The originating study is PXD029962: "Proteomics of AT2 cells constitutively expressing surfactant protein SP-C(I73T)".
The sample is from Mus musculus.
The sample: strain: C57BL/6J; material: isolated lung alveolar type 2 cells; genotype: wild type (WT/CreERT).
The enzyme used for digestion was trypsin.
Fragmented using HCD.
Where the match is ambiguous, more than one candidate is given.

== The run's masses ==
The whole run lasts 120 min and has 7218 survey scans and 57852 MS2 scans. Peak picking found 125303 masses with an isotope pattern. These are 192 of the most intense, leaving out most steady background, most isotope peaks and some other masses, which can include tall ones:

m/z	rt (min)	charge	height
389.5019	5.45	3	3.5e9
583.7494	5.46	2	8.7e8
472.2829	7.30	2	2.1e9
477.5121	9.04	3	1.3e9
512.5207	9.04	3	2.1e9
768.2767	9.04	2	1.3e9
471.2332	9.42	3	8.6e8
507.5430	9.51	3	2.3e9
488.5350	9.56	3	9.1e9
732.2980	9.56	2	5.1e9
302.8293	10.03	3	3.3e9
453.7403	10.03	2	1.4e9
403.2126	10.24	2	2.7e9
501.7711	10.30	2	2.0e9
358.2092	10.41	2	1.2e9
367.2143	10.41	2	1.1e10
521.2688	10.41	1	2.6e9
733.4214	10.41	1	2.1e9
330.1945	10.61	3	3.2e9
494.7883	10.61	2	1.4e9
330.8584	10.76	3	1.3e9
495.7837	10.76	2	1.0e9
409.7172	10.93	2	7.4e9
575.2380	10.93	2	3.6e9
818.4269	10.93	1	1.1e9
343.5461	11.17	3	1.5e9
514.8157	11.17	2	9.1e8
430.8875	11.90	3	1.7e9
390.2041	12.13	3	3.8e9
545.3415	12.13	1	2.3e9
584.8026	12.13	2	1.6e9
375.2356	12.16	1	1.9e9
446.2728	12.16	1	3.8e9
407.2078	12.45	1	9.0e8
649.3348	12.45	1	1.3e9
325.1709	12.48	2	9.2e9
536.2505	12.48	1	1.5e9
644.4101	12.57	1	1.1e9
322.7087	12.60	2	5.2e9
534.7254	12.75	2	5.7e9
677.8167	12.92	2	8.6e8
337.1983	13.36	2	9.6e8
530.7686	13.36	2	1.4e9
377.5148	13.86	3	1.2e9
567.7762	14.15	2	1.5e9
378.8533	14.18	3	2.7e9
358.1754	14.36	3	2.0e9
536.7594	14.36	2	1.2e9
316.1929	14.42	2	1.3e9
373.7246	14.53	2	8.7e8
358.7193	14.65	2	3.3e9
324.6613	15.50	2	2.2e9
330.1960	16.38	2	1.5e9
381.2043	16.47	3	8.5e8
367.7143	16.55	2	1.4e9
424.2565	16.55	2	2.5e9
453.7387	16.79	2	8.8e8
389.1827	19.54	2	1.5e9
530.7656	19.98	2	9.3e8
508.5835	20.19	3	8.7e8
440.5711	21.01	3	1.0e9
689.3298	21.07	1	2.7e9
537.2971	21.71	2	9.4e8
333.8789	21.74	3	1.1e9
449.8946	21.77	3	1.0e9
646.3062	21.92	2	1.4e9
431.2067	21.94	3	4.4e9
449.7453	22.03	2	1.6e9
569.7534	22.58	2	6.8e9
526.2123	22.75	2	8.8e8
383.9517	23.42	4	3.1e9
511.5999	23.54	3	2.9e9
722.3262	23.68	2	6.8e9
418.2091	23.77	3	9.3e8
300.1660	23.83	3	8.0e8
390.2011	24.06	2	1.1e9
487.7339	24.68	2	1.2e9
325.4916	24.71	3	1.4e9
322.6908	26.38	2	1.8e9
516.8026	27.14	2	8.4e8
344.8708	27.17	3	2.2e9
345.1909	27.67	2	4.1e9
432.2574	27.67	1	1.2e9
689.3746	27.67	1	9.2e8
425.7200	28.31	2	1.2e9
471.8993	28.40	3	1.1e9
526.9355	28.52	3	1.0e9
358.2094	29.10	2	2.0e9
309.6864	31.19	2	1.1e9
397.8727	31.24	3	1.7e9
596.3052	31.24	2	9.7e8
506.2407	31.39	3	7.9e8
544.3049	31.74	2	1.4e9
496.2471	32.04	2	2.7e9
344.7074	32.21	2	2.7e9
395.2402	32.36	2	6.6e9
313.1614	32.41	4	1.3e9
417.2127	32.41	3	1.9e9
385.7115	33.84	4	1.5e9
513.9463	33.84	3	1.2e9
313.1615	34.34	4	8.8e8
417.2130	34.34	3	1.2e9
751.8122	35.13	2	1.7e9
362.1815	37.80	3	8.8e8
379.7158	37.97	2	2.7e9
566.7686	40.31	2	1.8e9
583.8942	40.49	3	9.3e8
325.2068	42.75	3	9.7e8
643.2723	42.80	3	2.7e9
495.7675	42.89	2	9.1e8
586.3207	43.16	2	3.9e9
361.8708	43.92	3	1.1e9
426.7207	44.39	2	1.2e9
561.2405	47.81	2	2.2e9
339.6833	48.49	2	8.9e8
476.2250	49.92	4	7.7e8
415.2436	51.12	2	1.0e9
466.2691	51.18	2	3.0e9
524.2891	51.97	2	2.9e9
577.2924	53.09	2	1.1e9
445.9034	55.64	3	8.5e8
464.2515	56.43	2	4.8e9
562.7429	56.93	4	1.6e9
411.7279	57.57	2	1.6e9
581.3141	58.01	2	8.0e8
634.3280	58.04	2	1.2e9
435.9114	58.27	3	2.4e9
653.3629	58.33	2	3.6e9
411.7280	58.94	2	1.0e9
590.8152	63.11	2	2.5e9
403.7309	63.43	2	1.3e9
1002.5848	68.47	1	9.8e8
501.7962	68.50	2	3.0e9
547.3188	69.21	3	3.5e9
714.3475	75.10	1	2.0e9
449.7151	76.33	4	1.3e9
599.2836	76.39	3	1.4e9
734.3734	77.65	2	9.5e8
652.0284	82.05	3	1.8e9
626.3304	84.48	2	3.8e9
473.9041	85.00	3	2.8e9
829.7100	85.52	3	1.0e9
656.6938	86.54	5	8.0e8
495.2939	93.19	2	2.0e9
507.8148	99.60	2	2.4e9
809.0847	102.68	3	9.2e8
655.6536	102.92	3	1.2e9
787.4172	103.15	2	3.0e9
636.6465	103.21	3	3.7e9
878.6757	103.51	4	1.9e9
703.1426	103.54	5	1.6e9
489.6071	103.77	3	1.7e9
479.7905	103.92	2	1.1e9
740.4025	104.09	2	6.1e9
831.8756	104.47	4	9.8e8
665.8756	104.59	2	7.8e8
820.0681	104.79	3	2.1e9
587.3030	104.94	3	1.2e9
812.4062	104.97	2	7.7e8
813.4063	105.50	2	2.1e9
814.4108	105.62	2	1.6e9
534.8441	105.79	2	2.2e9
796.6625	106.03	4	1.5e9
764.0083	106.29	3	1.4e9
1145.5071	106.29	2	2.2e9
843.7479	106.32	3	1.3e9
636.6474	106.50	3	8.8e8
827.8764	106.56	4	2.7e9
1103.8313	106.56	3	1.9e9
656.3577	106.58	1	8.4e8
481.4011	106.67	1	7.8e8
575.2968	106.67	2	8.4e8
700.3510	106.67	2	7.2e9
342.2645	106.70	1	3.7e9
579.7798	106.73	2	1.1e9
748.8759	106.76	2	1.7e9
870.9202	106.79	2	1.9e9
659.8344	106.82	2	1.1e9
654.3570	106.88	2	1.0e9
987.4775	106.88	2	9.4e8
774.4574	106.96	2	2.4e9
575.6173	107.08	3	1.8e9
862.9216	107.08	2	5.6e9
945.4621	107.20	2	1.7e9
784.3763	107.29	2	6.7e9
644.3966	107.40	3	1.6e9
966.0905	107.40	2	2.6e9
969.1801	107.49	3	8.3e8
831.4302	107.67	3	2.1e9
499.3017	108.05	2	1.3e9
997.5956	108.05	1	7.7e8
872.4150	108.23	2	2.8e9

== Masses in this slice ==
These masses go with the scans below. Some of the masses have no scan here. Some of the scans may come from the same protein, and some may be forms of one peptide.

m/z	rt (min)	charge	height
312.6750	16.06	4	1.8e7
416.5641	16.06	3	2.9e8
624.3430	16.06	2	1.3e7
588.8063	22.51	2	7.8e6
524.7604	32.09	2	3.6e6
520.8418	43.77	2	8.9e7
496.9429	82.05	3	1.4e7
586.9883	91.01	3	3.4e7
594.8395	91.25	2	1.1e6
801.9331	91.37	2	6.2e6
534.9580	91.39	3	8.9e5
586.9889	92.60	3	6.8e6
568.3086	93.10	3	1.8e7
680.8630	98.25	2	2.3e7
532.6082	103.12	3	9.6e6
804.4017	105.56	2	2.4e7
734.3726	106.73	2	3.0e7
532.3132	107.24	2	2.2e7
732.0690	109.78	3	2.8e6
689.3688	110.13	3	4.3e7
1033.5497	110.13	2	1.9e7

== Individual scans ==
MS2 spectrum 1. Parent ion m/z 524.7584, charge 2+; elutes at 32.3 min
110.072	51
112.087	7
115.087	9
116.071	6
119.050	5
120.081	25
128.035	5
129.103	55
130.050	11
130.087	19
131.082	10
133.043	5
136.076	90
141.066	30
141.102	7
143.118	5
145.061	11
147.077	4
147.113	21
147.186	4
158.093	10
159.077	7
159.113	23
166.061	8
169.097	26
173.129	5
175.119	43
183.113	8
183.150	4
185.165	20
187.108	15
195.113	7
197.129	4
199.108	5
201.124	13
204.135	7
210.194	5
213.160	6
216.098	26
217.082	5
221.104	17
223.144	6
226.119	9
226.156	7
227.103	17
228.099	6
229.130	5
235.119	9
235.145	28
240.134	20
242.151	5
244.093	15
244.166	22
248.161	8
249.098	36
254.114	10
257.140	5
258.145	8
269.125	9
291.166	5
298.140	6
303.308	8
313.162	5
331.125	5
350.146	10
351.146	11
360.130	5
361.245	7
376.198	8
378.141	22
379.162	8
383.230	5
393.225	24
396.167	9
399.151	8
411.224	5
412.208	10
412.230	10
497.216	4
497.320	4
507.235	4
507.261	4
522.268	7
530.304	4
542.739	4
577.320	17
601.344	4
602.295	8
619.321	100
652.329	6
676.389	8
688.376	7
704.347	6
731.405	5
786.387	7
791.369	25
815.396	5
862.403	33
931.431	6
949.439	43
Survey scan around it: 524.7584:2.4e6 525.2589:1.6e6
Proposed sequence: VSAD(cam)PEFAR 90%
From: Carbonyl reductase [NADPH] 2 (Cbr2, P08074)
Peak identities: 175.119 [y1], 393.225 [y3], 522.268 [y4], 619.321 [y5], 791.369 [y6], 862.403 [y7], 949.439 [y8], 187.108 [b2], 258.145 [b3], 158.093 [y1-NH3], 229.130 [y2-NH3], 376.198 [y3-NH3], 602.295 [y5-NH3], 931.431 [y8-H2O], 169.097 [b2-H2O], 240.134 [b3-H2O], 159.113 [a2], 331.125 [SAD(cam) internal], 399.151 [D(cam)PE internal], 112.087 [immonium R-NH3], 120.081 [immonium F]

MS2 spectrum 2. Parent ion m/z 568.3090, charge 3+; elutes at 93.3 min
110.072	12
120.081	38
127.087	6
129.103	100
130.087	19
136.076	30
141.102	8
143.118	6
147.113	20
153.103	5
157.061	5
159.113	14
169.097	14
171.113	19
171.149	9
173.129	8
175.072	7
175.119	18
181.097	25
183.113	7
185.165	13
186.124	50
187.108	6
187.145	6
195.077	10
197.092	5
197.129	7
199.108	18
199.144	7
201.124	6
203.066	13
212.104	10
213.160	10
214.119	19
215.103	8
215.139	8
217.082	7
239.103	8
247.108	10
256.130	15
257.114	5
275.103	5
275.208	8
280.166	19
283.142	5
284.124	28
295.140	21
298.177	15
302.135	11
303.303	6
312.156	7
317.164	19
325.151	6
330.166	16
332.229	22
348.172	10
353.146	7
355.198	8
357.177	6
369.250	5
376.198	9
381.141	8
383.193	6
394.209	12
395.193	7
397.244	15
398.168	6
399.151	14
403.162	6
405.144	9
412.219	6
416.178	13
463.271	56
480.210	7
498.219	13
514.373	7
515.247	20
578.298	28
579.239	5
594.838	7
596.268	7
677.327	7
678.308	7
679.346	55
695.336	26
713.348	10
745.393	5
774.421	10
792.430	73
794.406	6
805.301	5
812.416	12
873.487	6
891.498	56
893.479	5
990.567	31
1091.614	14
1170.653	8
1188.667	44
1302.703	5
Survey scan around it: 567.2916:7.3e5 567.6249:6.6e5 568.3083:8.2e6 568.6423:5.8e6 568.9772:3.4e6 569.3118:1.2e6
Proposed sequence: VN(deam)SVNPTVVLTDMGKK 60%; VNSVN(deam)PTVVLTDMGKK 5%; something unlisted 35%
From: Carbonyl reductase [NADPH] 2 (Cbr2, P08074), if the peptide is right
Peak identities under the best match: 147.113 [y1], 275.208 [y2], 332.229 [y3], 463.271 [y4], 578.298 [y5], 679.346 [y6], 792.430 [y7], 891.498 [y8], 990.567 [y9], 1091.614 [y10], 1188.667 [y11], 594.838 [y11²⁺], 1302.703 [y12], 215.103 [b2], 302.135 [b3], 515.247 [b5], 713.348 [b7], 812.416 [b8], 129.103 [y1-H2O], 130.087 [y1-NH3], 774.421 [y7-H2O], 873.487 [y8-H2O], 1170.653 [y11-H2O], 197.092 [b2-H2O], 284.124 [b3-H2O], 383.193 [b4-H2O], 498.219 [b5-NH3], 695.336 [b7-H2O], 794.406 [b8-H2O], 893.479 [b9-H2O], 187.108 [a2], 171.113 [PT-CO internal], 171.149 [VV-CO internal], 173.129 [TV-CO internal], 175.072 [N(deam)S-CO internal], 181.097 [PT-H2O internal], 183.113 [TV-H2O internal], 185.165 [VL-CO internal], 186.124 [GK internal], 187.145 [LT-CO internal], 197.129 [LT-H2O internal], 199.108 [PT internal], 199.144 [VV internal], 201.124 [TV internal], 203.066 [N(deam)S internal], 212.104 [NP internal], 213.160 [VL internal], 214.119 [VN internal], 215.139 [LT internal], 217.082 [TD internal], 280.166 [PTV-H2O internal], 298.177 [PTV internal], 312.156 [LTD-H2O internal], 317.164 [MGK internal], 330.166 [LTD internal], 397.244 [PTVV internal], 405.144 [TDMG internal], 412.219 [VNPT internal], 416.178 [N(deam)SVN internal]

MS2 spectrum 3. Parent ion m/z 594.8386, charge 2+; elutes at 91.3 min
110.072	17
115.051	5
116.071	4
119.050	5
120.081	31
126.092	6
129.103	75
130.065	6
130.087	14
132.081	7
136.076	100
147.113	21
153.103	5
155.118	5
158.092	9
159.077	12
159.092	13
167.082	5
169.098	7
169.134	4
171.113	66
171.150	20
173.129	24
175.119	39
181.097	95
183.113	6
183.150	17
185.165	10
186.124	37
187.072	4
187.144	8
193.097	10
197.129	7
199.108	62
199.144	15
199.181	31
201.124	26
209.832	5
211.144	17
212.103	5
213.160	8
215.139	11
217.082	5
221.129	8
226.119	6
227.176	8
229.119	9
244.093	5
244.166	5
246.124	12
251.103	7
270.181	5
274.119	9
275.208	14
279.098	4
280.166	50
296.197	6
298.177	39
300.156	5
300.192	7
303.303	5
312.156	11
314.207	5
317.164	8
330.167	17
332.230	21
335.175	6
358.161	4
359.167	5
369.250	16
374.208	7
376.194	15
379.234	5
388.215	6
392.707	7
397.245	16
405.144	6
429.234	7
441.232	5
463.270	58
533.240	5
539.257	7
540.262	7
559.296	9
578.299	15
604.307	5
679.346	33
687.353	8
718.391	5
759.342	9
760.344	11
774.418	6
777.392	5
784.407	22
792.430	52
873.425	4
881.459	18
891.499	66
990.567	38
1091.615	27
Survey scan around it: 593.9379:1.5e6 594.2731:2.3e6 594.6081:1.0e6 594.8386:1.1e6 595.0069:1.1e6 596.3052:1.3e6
Proposed sequence: PTVVLTDMGKK 99%
From: Carbonyl reductase [NADPH] 2 (Cbr2, P08074)
Peak identities: 147.113 [y1], 275.208 [y2], 332.230 [y3], 463.270 [y4], 578.299 [y5], 679.346 [y6], 792.430 [y7], 891.499 [y8], 990.567 [y9], 1091.615 [y10], 199.108 [b2], 298.177 [b3], 397.245 [b4], 129.103 [y1-H2O], 130.087 [y1-NH3], 774.418 [y7-H2O], 181.097 [b2-H2O], 280.166 [b3-H2O], 379.234 [b4-H2O], 171.113 [a2], 270.181 [a3], 369.250 [a4], 171.150 [VV-CO internal], 173.129 [TV-CO internal], 183.113 [TV-H2O internal], 185.165 [VL-CO internal], 186.124 [GK internal], 187.144 [LT-CO internal], 197.129 [LT-H2O internal], 199.144 [VV internal], 201.124 [TV internal], 213.160 [VL internal], 215.139 [LT internal], 217.082 [TD internal], 296.197 [VLT-H2O internal], 300.192 [TVV internal], 312.156 [LTD-H2O internal], 314.207 [VLT internal], 317.164 [MGK internal], 330.167 [LTD internal], 405.144 [TDMG internal], 429.234 [VLTD internal]

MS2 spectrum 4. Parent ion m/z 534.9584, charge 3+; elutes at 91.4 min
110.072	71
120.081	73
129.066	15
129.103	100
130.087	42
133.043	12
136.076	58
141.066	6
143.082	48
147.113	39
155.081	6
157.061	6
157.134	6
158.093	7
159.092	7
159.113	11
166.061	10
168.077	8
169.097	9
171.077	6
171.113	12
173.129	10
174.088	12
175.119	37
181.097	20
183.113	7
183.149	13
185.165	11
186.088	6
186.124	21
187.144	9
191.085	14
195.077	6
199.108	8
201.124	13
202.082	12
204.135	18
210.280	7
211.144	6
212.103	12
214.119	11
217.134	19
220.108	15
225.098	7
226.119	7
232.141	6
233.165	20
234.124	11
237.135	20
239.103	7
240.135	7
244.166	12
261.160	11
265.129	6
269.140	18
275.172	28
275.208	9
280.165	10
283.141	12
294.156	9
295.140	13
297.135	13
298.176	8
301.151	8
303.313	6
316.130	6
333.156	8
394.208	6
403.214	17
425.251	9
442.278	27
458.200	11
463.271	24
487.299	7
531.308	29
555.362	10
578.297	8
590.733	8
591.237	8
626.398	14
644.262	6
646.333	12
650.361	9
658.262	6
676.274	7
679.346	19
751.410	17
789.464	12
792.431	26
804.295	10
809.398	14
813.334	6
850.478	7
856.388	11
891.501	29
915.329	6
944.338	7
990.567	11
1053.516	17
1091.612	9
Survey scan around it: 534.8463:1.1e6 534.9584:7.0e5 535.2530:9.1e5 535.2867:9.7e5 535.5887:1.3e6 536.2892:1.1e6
Against scan 3, the neutral mass is about 414.19 Da heavier. Shared peaks include that scan's y2, y4, y5, y6, y7, y8, y9 and y10.
Proposed sequence: NSVNPTVVLTDMGKK 99%
From: Carbonyl reductase [NADPH] 2 (Cbr2, P08074)
Peak identities: 147.113 [y1], 275.208 [y2], 463.271 [y4], 232.141 [y4²⁺], 578.297 [y5], 679.346 [y6], 792.431 [y7], 891.501 [y8], 990.567 [y9], 1091.612 [y10], 202.082 [b2], 301.151 [b3], 129.103 [y1-H2O], 130.087 [y1-NH3], 283.141 [b3-H2O], 174.088 [a2]

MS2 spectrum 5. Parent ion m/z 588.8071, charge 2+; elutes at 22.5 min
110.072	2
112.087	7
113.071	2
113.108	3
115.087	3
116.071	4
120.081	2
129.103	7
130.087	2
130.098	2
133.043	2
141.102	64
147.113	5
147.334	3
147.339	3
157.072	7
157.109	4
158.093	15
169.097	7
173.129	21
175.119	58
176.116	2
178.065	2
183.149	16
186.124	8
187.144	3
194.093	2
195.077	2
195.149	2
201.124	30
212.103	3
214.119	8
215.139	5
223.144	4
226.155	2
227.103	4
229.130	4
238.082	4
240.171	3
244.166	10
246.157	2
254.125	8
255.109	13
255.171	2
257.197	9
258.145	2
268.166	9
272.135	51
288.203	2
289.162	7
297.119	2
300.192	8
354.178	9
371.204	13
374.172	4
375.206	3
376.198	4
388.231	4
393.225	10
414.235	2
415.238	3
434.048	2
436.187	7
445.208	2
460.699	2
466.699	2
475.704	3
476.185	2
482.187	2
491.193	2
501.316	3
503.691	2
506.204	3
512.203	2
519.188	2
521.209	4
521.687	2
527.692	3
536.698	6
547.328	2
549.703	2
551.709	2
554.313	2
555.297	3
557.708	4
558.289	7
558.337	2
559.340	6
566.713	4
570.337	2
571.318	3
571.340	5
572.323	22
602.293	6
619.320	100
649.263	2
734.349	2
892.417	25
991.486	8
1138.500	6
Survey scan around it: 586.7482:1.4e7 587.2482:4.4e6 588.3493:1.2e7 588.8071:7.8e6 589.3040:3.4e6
Compared with scan 1, this peptide measures about 128.10 Da heavier. Shared peaks include scan 1's y1, y3 and y5.
Proposed sequence: K(cam)VSADPEFAR 65%; (cam)-KVSADPEFAR 25%
From: Carbonyl reductase [NADPH] 2 (Cbr2, P08074)
Peak identities under the best match: 175.119 [y1], 246.157 [y2], 393.225 [y3], 619.320 [y5], 734.349 [y6], 892.417 [y8], 991.486 [y9], 558.289 [b5], 157.109 [y1-H2O], 158.093 [y1-NH3], 229.130 [y2-NH3], 376.198 [y3-NH3], 602.293 [y5-NH3], 268.166 [b2-NH3], 257.197 [a2], 258.145 [VSA internal], 374.172 [PEF internal], 445.208 [PEFA internal], 112.087 [immonium R-NH3], 120.081 [immonium F]

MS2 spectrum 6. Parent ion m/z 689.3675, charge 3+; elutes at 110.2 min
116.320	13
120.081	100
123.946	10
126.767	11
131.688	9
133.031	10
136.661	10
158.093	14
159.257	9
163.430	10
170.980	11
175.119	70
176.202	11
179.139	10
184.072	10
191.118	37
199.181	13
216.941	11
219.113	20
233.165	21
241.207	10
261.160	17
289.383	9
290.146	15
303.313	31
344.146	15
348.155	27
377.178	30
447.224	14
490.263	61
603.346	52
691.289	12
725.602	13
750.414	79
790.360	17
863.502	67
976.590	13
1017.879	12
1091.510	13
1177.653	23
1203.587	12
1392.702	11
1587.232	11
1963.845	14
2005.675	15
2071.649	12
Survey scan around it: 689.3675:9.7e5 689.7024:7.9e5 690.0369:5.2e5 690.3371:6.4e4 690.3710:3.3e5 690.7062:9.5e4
Proposed sequence: FAEVEDVVNSILFLLSDR 99%
From: Carbonyl reductase [NADPH] 2 (Cbr2, P08074)
Peak identities: 175.119 [y1], 290.146 [y2], 377.178 [y3], 490.263 [y4], 603.346 [y5], 750.414 [y6], 863.502 [y7], 976.590 [y8], 1177.653 [y10], 219.113 [b2], 348.155 [b3], 447.224 [b4], 691.289 [b6], 790.360 [b7], 1203.587 [b11], 158.093 [y1-NH3], 191.118 [a2], 233.165 [LF-CO internal], 261.160 [LF internal], 344.146 [VED internal], 120.081 [immonium F]

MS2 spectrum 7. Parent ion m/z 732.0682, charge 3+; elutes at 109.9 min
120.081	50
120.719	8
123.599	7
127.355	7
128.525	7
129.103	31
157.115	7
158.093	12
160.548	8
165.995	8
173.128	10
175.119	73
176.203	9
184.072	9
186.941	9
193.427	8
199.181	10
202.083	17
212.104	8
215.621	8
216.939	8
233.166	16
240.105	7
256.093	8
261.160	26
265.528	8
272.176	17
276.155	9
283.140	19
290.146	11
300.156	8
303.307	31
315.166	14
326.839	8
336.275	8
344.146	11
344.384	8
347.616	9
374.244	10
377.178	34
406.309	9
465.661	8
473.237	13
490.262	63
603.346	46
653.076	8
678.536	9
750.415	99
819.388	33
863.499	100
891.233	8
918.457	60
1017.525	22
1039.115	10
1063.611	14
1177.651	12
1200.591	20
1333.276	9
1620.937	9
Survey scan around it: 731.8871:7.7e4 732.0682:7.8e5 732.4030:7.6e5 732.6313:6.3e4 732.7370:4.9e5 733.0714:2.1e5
Relative to scan 6, the neutral mass is about 128.10 Da heavier. The peaks in common include that scan's y1, y2, y3, y4, y5, y6, y7 and y10. Shifted by that mass: scan 6's b6 to 819.388 (b7 here), b7 to 918.457 (b8 here).
Proposed sequence: KFAEVEDVVNSILFLLSDR 99%
From: Carbonyl reductase [NADPH] 2 (Cbr2, P08074)
Peak identities: 175.119 [y1], 290.146 [y2], 377.178 [y3], 490.262 [y4], 603.346 [y5], 750.415 [y6], 863.499 [y7], 1063.611 [y9], 1177.651 [y10], 819.388 [b7], 918.457 [b8], 1017.525 [b9], 158.093 [y1-NH3], 473.237 [y4-NH3], 1200.591 [b11-H2O], 184.072 [NS-H2O internal], 202.083 [NS internal], 233.166 [LF-CO internal], 261.160 [LF internal], 300.156 [AEV internal], 315.166 [NSI internal], 344.146 [VED internal], 374.244 [ILF internal], 120.081 [immonium F]

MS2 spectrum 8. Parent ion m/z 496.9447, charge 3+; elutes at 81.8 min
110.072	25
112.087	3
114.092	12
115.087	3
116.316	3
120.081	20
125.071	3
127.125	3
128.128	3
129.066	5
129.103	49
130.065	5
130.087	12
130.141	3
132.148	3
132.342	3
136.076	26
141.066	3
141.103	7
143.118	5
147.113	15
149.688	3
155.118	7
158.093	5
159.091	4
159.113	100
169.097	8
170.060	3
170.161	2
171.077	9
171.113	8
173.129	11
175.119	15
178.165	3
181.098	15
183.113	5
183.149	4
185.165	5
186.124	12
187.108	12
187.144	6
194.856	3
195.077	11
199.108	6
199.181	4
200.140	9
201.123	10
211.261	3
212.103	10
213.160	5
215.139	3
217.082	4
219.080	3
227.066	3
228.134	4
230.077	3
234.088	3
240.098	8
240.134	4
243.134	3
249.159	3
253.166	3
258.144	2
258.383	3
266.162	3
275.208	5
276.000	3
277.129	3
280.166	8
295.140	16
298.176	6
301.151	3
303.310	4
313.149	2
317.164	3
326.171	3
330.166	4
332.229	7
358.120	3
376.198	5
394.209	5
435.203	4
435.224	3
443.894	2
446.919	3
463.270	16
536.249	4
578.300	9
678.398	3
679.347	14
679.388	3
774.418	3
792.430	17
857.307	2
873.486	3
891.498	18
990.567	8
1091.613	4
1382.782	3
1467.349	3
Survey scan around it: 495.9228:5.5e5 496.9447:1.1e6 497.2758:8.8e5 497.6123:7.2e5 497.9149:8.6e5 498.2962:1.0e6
Compared with scan 4, the neutral mass is about 114.04 Da lighter. Recurring here: that scan's y2, y4, y5, y6, y7, y8, y9 and y10. Moved by the same mass: that scan's b3 to 187.108 (b2 here).
Proposed sequence: SVNPTVVLTDMGKK 99%
From: Carbonyl reductase [NADPH] 2 (Cbr2, P08074)
Peak identities: 147.113 [y1], 275.208 [y2], 332.229 [y3], 463.270 [y4], 578.300 [y5], 679.347 [y6], 792.430 [y7], 891.498 [y8], 990.567 [y9], 1091.613 [y10], 187.108 [b2], 301.151 [b3], 129.103 [y1-H2O], 130.087 [y1-NH3], 774.418 [y7-H2O], 873.486 [y8-H2O], 169.097 [b2-H2O], 159.113 [a2], 280.166 [PTV-H2O internal], 295.140 [NPT-H2O internal], 298.176 [PTV internal], 313.149 [NPT internal], 317.164 [MGK internal], 330.166 [LTD internal]

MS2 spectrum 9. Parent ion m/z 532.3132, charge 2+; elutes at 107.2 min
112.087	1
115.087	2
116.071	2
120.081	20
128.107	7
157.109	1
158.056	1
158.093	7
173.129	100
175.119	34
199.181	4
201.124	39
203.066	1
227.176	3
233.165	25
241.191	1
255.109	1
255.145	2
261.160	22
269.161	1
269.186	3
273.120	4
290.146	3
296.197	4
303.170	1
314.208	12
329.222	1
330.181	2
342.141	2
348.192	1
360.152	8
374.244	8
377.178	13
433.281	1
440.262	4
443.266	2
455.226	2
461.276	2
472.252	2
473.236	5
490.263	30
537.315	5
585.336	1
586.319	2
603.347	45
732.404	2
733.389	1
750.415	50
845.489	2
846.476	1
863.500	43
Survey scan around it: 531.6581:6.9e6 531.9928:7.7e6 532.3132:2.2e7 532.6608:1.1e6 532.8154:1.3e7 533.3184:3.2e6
Relative to scan 6, the neutral mass is about 1002.47 Da lighter. Recurring here: scan 6's y1, y2, y3, y4, y5, y6 and y7. Moved by the same mass: scan 6's b11 to 201.124 (b2 here).
Proposed sequence: SILFLLSDR 99%
From: Carbonyl reductase [NADPH] 2 (Cbr2, P08074)
Peak identities: 175.119 [y1], 290.146 [y2], 377.178 [y3], 490.263 [y4], 603.347 [y5], 750.415 [y6], 863.500 [y7], 201.124 [b2], 314.208 [b3], 461.276 [b4], 157.109 [y1-H2O], 158.093 [y1-NH3], 273.120 [y2-NH3], 360.152 [y3-NH3], 472.252 [y4-H2O], 473.236 [y4-NH3], 585.336 [y5-H2O], 586.319 [y5-NH3], 732.404 [y6-H2O], 733.389 [y6-NH3], 845.489 [y7-H2O], 846.476 [y7-NH3], 296.197 [b3-H2O], 443.266 [b4-H2O], 173.129 [a2], 433.281 [a4], 199.181 [IL-CO internal], 203.066 [SD internal], 227.176 [IL internal], 233.165 [LF-CO internal], 261.160 [LF internal], 374.244 [ILF internal], 112.087 [immonium R-NH3], 120.081 [immonium F]

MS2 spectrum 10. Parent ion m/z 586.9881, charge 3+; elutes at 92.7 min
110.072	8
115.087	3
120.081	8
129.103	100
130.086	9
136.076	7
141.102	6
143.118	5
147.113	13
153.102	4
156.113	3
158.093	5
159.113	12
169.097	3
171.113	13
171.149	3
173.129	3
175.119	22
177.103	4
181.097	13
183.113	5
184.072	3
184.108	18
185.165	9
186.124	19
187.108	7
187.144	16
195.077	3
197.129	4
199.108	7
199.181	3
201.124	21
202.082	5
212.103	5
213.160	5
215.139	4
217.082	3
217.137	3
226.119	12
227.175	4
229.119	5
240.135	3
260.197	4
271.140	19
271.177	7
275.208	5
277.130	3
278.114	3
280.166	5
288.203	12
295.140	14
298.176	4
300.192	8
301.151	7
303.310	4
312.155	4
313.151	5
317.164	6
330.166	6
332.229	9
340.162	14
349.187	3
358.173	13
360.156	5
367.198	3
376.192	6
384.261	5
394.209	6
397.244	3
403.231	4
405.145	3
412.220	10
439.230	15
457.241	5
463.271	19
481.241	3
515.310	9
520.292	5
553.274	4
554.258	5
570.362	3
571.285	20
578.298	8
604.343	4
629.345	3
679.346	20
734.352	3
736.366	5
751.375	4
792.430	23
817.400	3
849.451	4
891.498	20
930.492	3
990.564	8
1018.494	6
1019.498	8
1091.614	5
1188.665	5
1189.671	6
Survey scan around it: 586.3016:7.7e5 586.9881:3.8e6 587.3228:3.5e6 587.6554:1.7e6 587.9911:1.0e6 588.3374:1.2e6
Compared with scan 4, this peptide measures about 156.09 Da heavier. Recurring here: that scan's y2, y4, y5, y6, y7, y8, y9 and y10. Moved by the same mass: scan 4's b2 to 358.173 (b3 here), b3 to 457.241 (b4 here).
Proposed sequence: (cam)-VNSVNPTVVLTDMGKK 75%; something unlisted 25%
From: Carbonyl reductase [NADPH] 2 (Cbr2, P08074), if the peptide is right
Peak identities: 147.113 [y1], 275.208 [y2], 332.229 [y3], 463.271 [y4], 578.298 [y5], 679.346 [y6], 792.430 [y7], 891.498 [y8], 990.564 [y9], 1091.614 [y10], 1188.665 [y11], 271.140 [b2], 358.173 [b3], 457.241 [b4], 571.285 [b5], 130.086 [y1-NH3], 340.162 [b3-H2O], 439.230 [b4-H2O], 553.274 [b5-H2O], 554.258 [b5-NH3], 751.375 [b7-H2O], 129.103 [a1], 159.113 [SV-CO internal], 169.097 [SV-H2O internal], 171.113 [PT-CO internal], 173.129 [TV-CO internal], 181.097 [PT-H2O internal], 183.113 [TV-H2O internal], 184.072 [NS-H2O internal], 184.108 [NP-CO internal], 185.165 [VL-CO internal], 186.124 [GK internal], 187.108 [SV internal], 187.144 [LT-CO internal], 197.129 [LT-H2O internal], 199.108 [PT internal], 201.124 [TV internal], 202.082 [NS internal], 212.103 [NP internal], 213.160 [VL internal], 215.139 [LT internal], 217.082 [TD internal], 280.166 [PTV-H2O internal], 295.140 [NPT-H2O internal], 298.176 [PTV internal], 300.192 [TVV internal], 301.151 [NSV internal], 312.155 [LTD-H2O internal], 313.151 [NPT internal], 317.164 [MGK internal], 330.166 [LTD internal], 397.244 [PTVV internal], 405.145 [TDMG internal], 412.220 [VNPT internal], 1189.671 [y11 M+1]

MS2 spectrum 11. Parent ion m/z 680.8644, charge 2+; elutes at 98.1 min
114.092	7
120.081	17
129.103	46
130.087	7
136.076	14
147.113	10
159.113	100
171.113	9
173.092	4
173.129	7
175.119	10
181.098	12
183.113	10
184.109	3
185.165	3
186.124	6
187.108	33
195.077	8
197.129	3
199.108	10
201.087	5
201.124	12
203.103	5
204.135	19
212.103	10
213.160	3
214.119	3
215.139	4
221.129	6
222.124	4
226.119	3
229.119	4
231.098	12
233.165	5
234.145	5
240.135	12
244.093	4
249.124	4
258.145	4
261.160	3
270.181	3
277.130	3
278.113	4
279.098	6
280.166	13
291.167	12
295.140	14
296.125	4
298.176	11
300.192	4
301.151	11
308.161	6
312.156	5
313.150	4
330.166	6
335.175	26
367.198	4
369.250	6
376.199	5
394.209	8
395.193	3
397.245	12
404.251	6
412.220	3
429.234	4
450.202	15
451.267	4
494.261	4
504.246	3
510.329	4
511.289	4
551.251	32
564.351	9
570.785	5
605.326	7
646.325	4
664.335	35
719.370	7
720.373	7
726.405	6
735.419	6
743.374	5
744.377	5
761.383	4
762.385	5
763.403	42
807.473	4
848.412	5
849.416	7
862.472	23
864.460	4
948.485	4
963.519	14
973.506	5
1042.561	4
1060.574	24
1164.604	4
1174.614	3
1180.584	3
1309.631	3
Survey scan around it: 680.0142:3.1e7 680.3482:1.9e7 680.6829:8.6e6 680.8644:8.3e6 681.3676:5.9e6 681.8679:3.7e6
Relative to scan 8, this peptide measures about 128.10 Da lighter. Recurring here: that scan's b2, b3 and y1. Shifted by that mass: that scan's y3 to 204.135 (y2 here), y4 to 335.175 (y3 here), y5 to 450.202 (y4 here), y6 to 551.251 (y5 here), y7 to 664.335 (y6 here).
Proposed sequence: SVNPTVVLTDMGK 99%
From: Carbonyl reductase [NADPH] 2 (Cbr2, P08074)
Peak identities: 147.113 [y1], 204.135 [y2], 335.175 [y3], 450.202 [y4], 551.251 [y5], 664.335 [y6], 763.403 [y7], 862.472 [y8], 963.519 [y9], 1060.574 [y10], 1174.614 [y11], 187.108 [b2], 301.151 [b3], 129.103 [y1-H2O], 130.087 [y1-NH3], 186.124 [y2-H2O], 646.325 [y6-H2O], 1042.561 [y10-H2O], 159.113 [a2], 171.113 [PT-CO internal], 173.129 [TV-CO internal], 181.098 [PT-H2O internal], 183.113 [TV-H2O internal], 184.109 [NP-CO internal], 185.165 [VL-CO internal], 197.129 [LT-H2O internal], 199.108 [PT internal], 201.124 [TV internal], 212.103 [NP internal], 213.160 [VL internal], 214.119 [VN internal], 215.139 [LT internal], 280.166 [PTV-H2O internal], 295.140 [NPT-H2O internal], 298.176 [PTV internal], 300.192 [TVV internal], 312.156 [LTD-H2O internal], 313.150 [NPT internal], 330.166 [LTD internal], 397.245 [PTVV internal], 412.220 [VNPT internal], 429.234 [VLTD internal], 510.329 [PTVVL internal]

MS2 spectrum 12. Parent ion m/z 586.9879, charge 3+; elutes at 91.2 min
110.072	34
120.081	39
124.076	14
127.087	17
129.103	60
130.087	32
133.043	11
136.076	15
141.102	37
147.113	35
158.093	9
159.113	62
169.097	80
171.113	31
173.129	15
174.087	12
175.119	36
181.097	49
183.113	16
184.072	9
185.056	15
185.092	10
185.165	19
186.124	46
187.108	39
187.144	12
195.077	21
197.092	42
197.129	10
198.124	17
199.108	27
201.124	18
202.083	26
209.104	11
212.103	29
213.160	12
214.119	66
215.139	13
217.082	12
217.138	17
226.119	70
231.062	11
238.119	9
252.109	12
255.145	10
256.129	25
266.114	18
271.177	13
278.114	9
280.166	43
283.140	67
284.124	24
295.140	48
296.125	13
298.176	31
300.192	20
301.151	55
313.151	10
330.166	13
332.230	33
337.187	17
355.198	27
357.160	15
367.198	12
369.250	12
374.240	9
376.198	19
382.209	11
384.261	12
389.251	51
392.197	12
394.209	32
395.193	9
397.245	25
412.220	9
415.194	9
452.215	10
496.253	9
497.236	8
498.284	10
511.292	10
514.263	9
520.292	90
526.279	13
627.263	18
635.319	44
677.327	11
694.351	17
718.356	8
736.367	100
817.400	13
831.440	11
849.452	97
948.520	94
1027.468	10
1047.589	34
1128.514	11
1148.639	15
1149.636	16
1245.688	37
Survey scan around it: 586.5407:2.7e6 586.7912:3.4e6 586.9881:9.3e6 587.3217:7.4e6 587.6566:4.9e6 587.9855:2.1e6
Relative to scan 4, this peptide measures about 156.09 Da heavier. The peaks in common include that scan's y1. Shifted by that mass: scan 4's y7 to 948.520 (y8 here), y8 to 1047.589 (y9 here).
Proposed sequence: VNSVNPTVVLTDMGK(cam)K 75%; something unlisted 25%
From: Carbonyl reductase [NADPH] 2 (Cbr2, P08074), if the peptide is right
Peak identities: 147.113 [y1], 332.230 [y2], 389.251 [y3], 520.292 [y4], 635.319 [y5], 736.367 [y6], 849.452 [y7], 948.520 [y8], 1047.589 [y9], 1148.639 [y10], 1245.688 [y11], 214.119 [b2], 301.151 [b3], 514.263 [b5], 129.103 [y1-H2O], 130.087 [y1-NH3], 718.356 [y6-H2O], 831.440 [y7-H2O], 197.092 [b2-NH3], 283.140 [b3-H2O], 284.124 [b3-NH3], 382.209 [b4-H2O], 496.253 [b5-H2O], 497.236 [b5-NH3], 694.351 [b7-H2O], 186.124 [a2], 280.166 [PTV-H2O internal], 295.140 [NPT-H2O internal], 298.176 [PTV internal], 300.192 [TVV internal], 313.151 [NPT internal], 330.166 [LTD internal], 397.245 [PTVV internal], 412.220 [VNPT internal], 415.194 [NSVN internal], 1149.636 [y10 M+1]

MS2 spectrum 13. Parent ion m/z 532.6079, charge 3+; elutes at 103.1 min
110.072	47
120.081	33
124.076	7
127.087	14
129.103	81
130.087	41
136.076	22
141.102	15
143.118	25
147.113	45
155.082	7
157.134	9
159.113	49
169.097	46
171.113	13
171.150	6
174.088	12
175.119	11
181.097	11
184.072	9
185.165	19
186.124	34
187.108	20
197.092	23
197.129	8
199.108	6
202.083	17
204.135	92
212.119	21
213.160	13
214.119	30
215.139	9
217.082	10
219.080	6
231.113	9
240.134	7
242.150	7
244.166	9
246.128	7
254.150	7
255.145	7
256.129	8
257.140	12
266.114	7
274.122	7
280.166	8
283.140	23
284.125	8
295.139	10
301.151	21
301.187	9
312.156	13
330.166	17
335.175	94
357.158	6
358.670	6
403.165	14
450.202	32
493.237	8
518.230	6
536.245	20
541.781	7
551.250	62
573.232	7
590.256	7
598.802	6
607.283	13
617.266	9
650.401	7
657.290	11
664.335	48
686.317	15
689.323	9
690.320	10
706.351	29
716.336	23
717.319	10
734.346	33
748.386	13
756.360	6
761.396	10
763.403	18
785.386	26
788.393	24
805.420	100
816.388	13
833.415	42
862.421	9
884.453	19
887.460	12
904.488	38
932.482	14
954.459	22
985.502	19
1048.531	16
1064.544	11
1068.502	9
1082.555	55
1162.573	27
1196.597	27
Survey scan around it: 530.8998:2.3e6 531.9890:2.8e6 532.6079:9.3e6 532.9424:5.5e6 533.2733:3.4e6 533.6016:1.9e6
Proposed sequence: unassigned

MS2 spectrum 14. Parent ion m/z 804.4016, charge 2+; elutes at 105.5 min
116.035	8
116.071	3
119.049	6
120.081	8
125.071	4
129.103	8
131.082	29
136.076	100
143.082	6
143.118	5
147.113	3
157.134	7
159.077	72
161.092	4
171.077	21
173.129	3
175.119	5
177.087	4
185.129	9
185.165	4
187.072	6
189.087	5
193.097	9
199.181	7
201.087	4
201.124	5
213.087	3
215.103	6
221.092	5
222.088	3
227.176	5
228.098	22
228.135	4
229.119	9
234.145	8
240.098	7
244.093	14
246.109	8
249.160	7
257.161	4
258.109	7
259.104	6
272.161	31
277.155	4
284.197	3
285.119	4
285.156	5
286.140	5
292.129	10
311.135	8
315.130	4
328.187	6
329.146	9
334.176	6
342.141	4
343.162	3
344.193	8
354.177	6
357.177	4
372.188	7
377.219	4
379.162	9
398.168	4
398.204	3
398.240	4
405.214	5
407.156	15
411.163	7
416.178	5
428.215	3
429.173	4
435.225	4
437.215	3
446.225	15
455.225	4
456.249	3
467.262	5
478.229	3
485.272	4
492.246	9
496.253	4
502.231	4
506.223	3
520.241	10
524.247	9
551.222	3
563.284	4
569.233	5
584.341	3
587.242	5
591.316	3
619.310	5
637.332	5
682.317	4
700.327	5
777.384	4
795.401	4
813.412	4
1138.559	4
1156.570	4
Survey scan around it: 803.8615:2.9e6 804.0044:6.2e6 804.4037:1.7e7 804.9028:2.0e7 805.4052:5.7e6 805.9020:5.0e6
Proposed sequence: SAST(-h2o)SGGGILVDAGYLAS 25%; S(-h2o)ASTSGGGILVDAGYLAS 15%; something unlisted 60%
From: Carbonyl reductase [NADPH] 2 (Cbr2, P08074), if the peptide is right
Peak identities under the best match: 177.087 [y2], 159.077 [b2], 246.109 [b3], 329.146 [b4], 416.178 [b5], 587.242 [b8], 700.327 [b9], 813.412 [b10], 272.161 [y3-H2O], 435.225 [y4-H2O], 492.246 [y5-H2O], 563.284 [y6-H2O], 777.384 [y8-H2O], 228.098 [b3-H2O], 311.135 [b4-H2O], 398.168 [b5-H2O], 569.233 [b8-H2O], 682.317 [b9-H2O], 131.082 [a2], 143.082 [ST(-h2o)-CO internal], 157.134 [LA-CO internal], 171.077 [ST(-h2o) internal], 185.129 [LA internal], 187.072 [DA internal], 193.097 [GY-CO internal], 199.181 [IL-CO internal], 215.103 [VD internal], 221.092 [GY internal], 227.176 [IL internal], 228.135 [GGI internal], 240.098 [ST(-h2o)S-H2O internal], 244.093 [DAG internal], 249.160 [YL-CO internal], 258.109 [ST(-h2o)S internal], 259.104 [SGGG internal], 277.155 [YL internal], 284.197 [GIL internal], 285.119 [T(-h2o)SGG internal], 285.156 [GGGI internal], 286.140 [VDA internal], 292.129 [AGY internal], 315.130 [ST(-h2o)SG internal], 328.187 [LVD internal], 334.176 [GYL internal], 343.162 [VDAG internal], 405.214 [AGYL internal], 407.156 [DAGY internal], 136.076 [immonium Y]

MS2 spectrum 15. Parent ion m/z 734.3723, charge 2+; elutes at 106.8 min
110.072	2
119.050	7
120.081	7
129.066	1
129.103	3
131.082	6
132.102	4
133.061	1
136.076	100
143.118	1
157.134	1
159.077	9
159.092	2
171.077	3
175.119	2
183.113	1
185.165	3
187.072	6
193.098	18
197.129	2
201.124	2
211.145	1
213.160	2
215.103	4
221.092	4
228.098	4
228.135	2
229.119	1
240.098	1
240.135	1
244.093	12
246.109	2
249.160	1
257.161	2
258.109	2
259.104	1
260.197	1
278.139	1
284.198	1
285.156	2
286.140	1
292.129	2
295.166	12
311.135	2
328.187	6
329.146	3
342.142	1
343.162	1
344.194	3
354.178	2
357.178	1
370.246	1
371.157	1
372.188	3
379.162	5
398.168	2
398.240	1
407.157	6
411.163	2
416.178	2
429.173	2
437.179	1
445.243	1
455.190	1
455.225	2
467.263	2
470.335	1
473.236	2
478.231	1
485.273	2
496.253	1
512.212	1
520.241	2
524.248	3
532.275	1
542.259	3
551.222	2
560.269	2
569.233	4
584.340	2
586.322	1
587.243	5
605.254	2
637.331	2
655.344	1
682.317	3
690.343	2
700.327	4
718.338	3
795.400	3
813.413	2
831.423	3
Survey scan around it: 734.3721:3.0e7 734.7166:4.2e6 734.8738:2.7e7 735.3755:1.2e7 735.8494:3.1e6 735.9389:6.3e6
Proposed sequence: SASTSGGGILVDAGYL 90%
From: Carbonyl reductase [NADPH] 2 (Cbr2, P08074)
Peak identities: 132.102 [y1], 295.166 [y2], 159.077 [b2], 246.109 [b3], 605.254 [b8], 718.338 [b9], 831.423 [b10], 520.241 [y5-H2O], 228.098 [b3-H2O], 329.146 [b4-H2O], 416.178 [b5-H2O], 587.243 [b8-H2O], 700.327 [b9-H2O], 813.413 [b10-H2O], 131.082 [a2], 690.343 [a9], 129.066 [AG internal], 185.165 [LV-CO internal], 187.072 [DA internal], 193.098 [GY-CO internal], 213.160 [LV internal], 215.103 [VD internal], 221.092 [GY internal], 228.135 [GGI internal], 244.093 [DAG internal], 259.104 [SGGG internal], 284.198 [GIL internal], 285.156 [GGGI internal], 286.140 [VDA internal], 292.129 [AGY internal], 328.187 [LVD internal], 343.162 [VDAG internal], 407.157 [DAGY internal], 136.076 [immonium Y]

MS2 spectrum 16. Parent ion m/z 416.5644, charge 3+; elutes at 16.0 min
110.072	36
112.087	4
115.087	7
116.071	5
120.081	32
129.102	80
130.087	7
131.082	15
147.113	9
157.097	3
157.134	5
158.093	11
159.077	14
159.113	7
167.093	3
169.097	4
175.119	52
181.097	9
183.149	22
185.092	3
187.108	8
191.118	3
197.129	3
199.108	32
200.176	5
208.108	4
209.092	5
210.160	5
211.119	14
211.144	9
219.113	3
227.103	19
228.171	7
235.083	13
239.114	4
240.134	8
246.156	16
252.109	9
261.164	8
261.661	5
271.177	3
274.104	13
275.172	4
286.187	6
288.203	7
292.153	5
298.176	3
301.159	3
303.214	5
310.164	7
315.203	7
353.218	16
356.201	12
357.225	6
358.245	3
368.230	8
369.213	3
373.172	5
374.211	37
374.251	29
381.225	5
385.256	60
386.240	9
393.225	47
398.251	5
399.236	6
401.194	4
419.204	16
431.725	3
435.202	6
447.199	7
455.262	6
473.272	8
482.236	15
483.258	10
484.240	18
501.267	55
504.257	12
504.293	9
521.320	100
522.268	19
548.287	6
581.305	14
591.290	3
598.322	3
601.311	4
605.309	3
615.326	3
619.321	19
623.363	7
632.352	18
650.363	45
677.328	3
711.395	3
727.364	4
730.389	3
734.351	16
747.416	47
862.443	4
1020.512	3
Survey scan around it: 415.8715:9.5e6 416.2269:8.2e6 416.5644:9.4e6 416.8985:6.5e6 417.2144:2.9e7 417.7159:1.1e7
Proposed sequence: KVSADPEFARK 99%
From: Carbonyl reductase [NADPH] 2 (Cbr2, P08074)
Peak identities: 147.113 [y1], 303.214 [y2], 374.251 [y3], 521.320 [y4], 261.164 [y4²⁺], 650.363 [y5], 747.416 [y6], 374.211 [y6²⁺], 862.443 [y7], 431.725 [y7²⁺], 1020.512 [y9], 228.171 [b2], 315.203 [b3], 386.240 [b4], 501.267 [b5], 598.322 [b6], 727.364 [b7], 129.102 [y1-H2O], 130.087 [y1-NH3], 286.187 [y2-NH3], 357.225 [y3-NH3], 504.293 [y4-NH3], 632.352 [y5-H2O], 730.389 [y6-NH3], 210.160 [b2-H2O], 211.144 [b2-NH3], 298.176 [b3-NH3], 368.230 [b4-H2O], 369.213 [b4-NH3], 483.258 [b5-H2O], 484.240 [b5-NH3], 200.176 [a2], 358.245 [a4], 473.272 [a5], 274.104 [SAD internal], 373.172 [VSAD internal], 504.257 [EFAR internal], 601.311 [PEFAR internal], 112.087 [immonium R-NH3], 120.081 [immonium F]

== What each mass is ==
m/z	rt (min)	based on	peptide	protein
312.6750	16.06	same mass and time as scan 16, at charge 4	KVSADPEFARK	Cbr2
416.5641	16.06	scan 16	KVSADPEFARK	Cbr2
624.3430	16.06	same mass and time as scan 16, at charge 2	KVSADPEFARK	Cbr2
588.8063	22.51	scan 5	K(cam)VSADPEFAR (site uncertain)	Cbr2
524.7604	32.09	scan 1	VSAD(cam)PEFAR	Cbr2
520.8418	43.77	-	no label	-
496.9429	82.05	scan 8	SVNPTVVLTDMGKK	Cbr2
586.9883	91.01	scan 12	VNSVNPTVVLTDMGK(cam)K (uncertain)	Cbr2, if the peptide is right
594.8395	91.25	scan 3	PTVVLTDMGKK	Cbr2
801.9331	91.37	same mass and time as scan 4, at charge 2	NSVNPTVVLTDMGKK	Cbr2
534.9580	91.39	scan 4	NSVNPTVVLTDMGKK	Cbr2
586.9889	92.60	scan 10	(cam)-VNSVNPTVVLTDMGKK (uncertain)	Cbr2, if the peptide is right
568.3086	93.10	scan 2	VN(deam)SVNPTVVLTDMGKK (uncertain)	Cbr2, if the peptide is right
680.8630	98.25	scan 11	SVNPTVVLTDMGK	Cbr2
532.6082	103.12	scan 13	no label	-
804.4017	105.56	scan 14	SAST(-h2o)SGGGILVDAGYLAS (only a guess)	Cbr2, if the peptide is right
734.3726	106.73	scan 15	SASTSGGGILVDAGYL	Cbr2
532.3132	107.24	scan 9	SILFLLSDR	Cbr2
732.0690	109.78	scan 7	KFAEVEDVVNSILFLLSDR	Cbr2
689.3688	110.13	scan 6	FAEVEDVVNSILFLLSDR	Cbr2
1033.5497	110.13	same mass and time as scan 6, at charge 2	FAEVEDVVNSILFLLSDR	Cbr2

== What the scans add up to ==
- Scans 1, 3, 4, 5, 6, 7, 8, 9, 11, 15 and 16: 11 peptides of Carbonyl reductase [NADPH] 2 (Cbr2, P08074). These scans cover residues 175-199 and 208-242 of its 244 residues. Scans 2, 10, 12 and 14 may belong here too.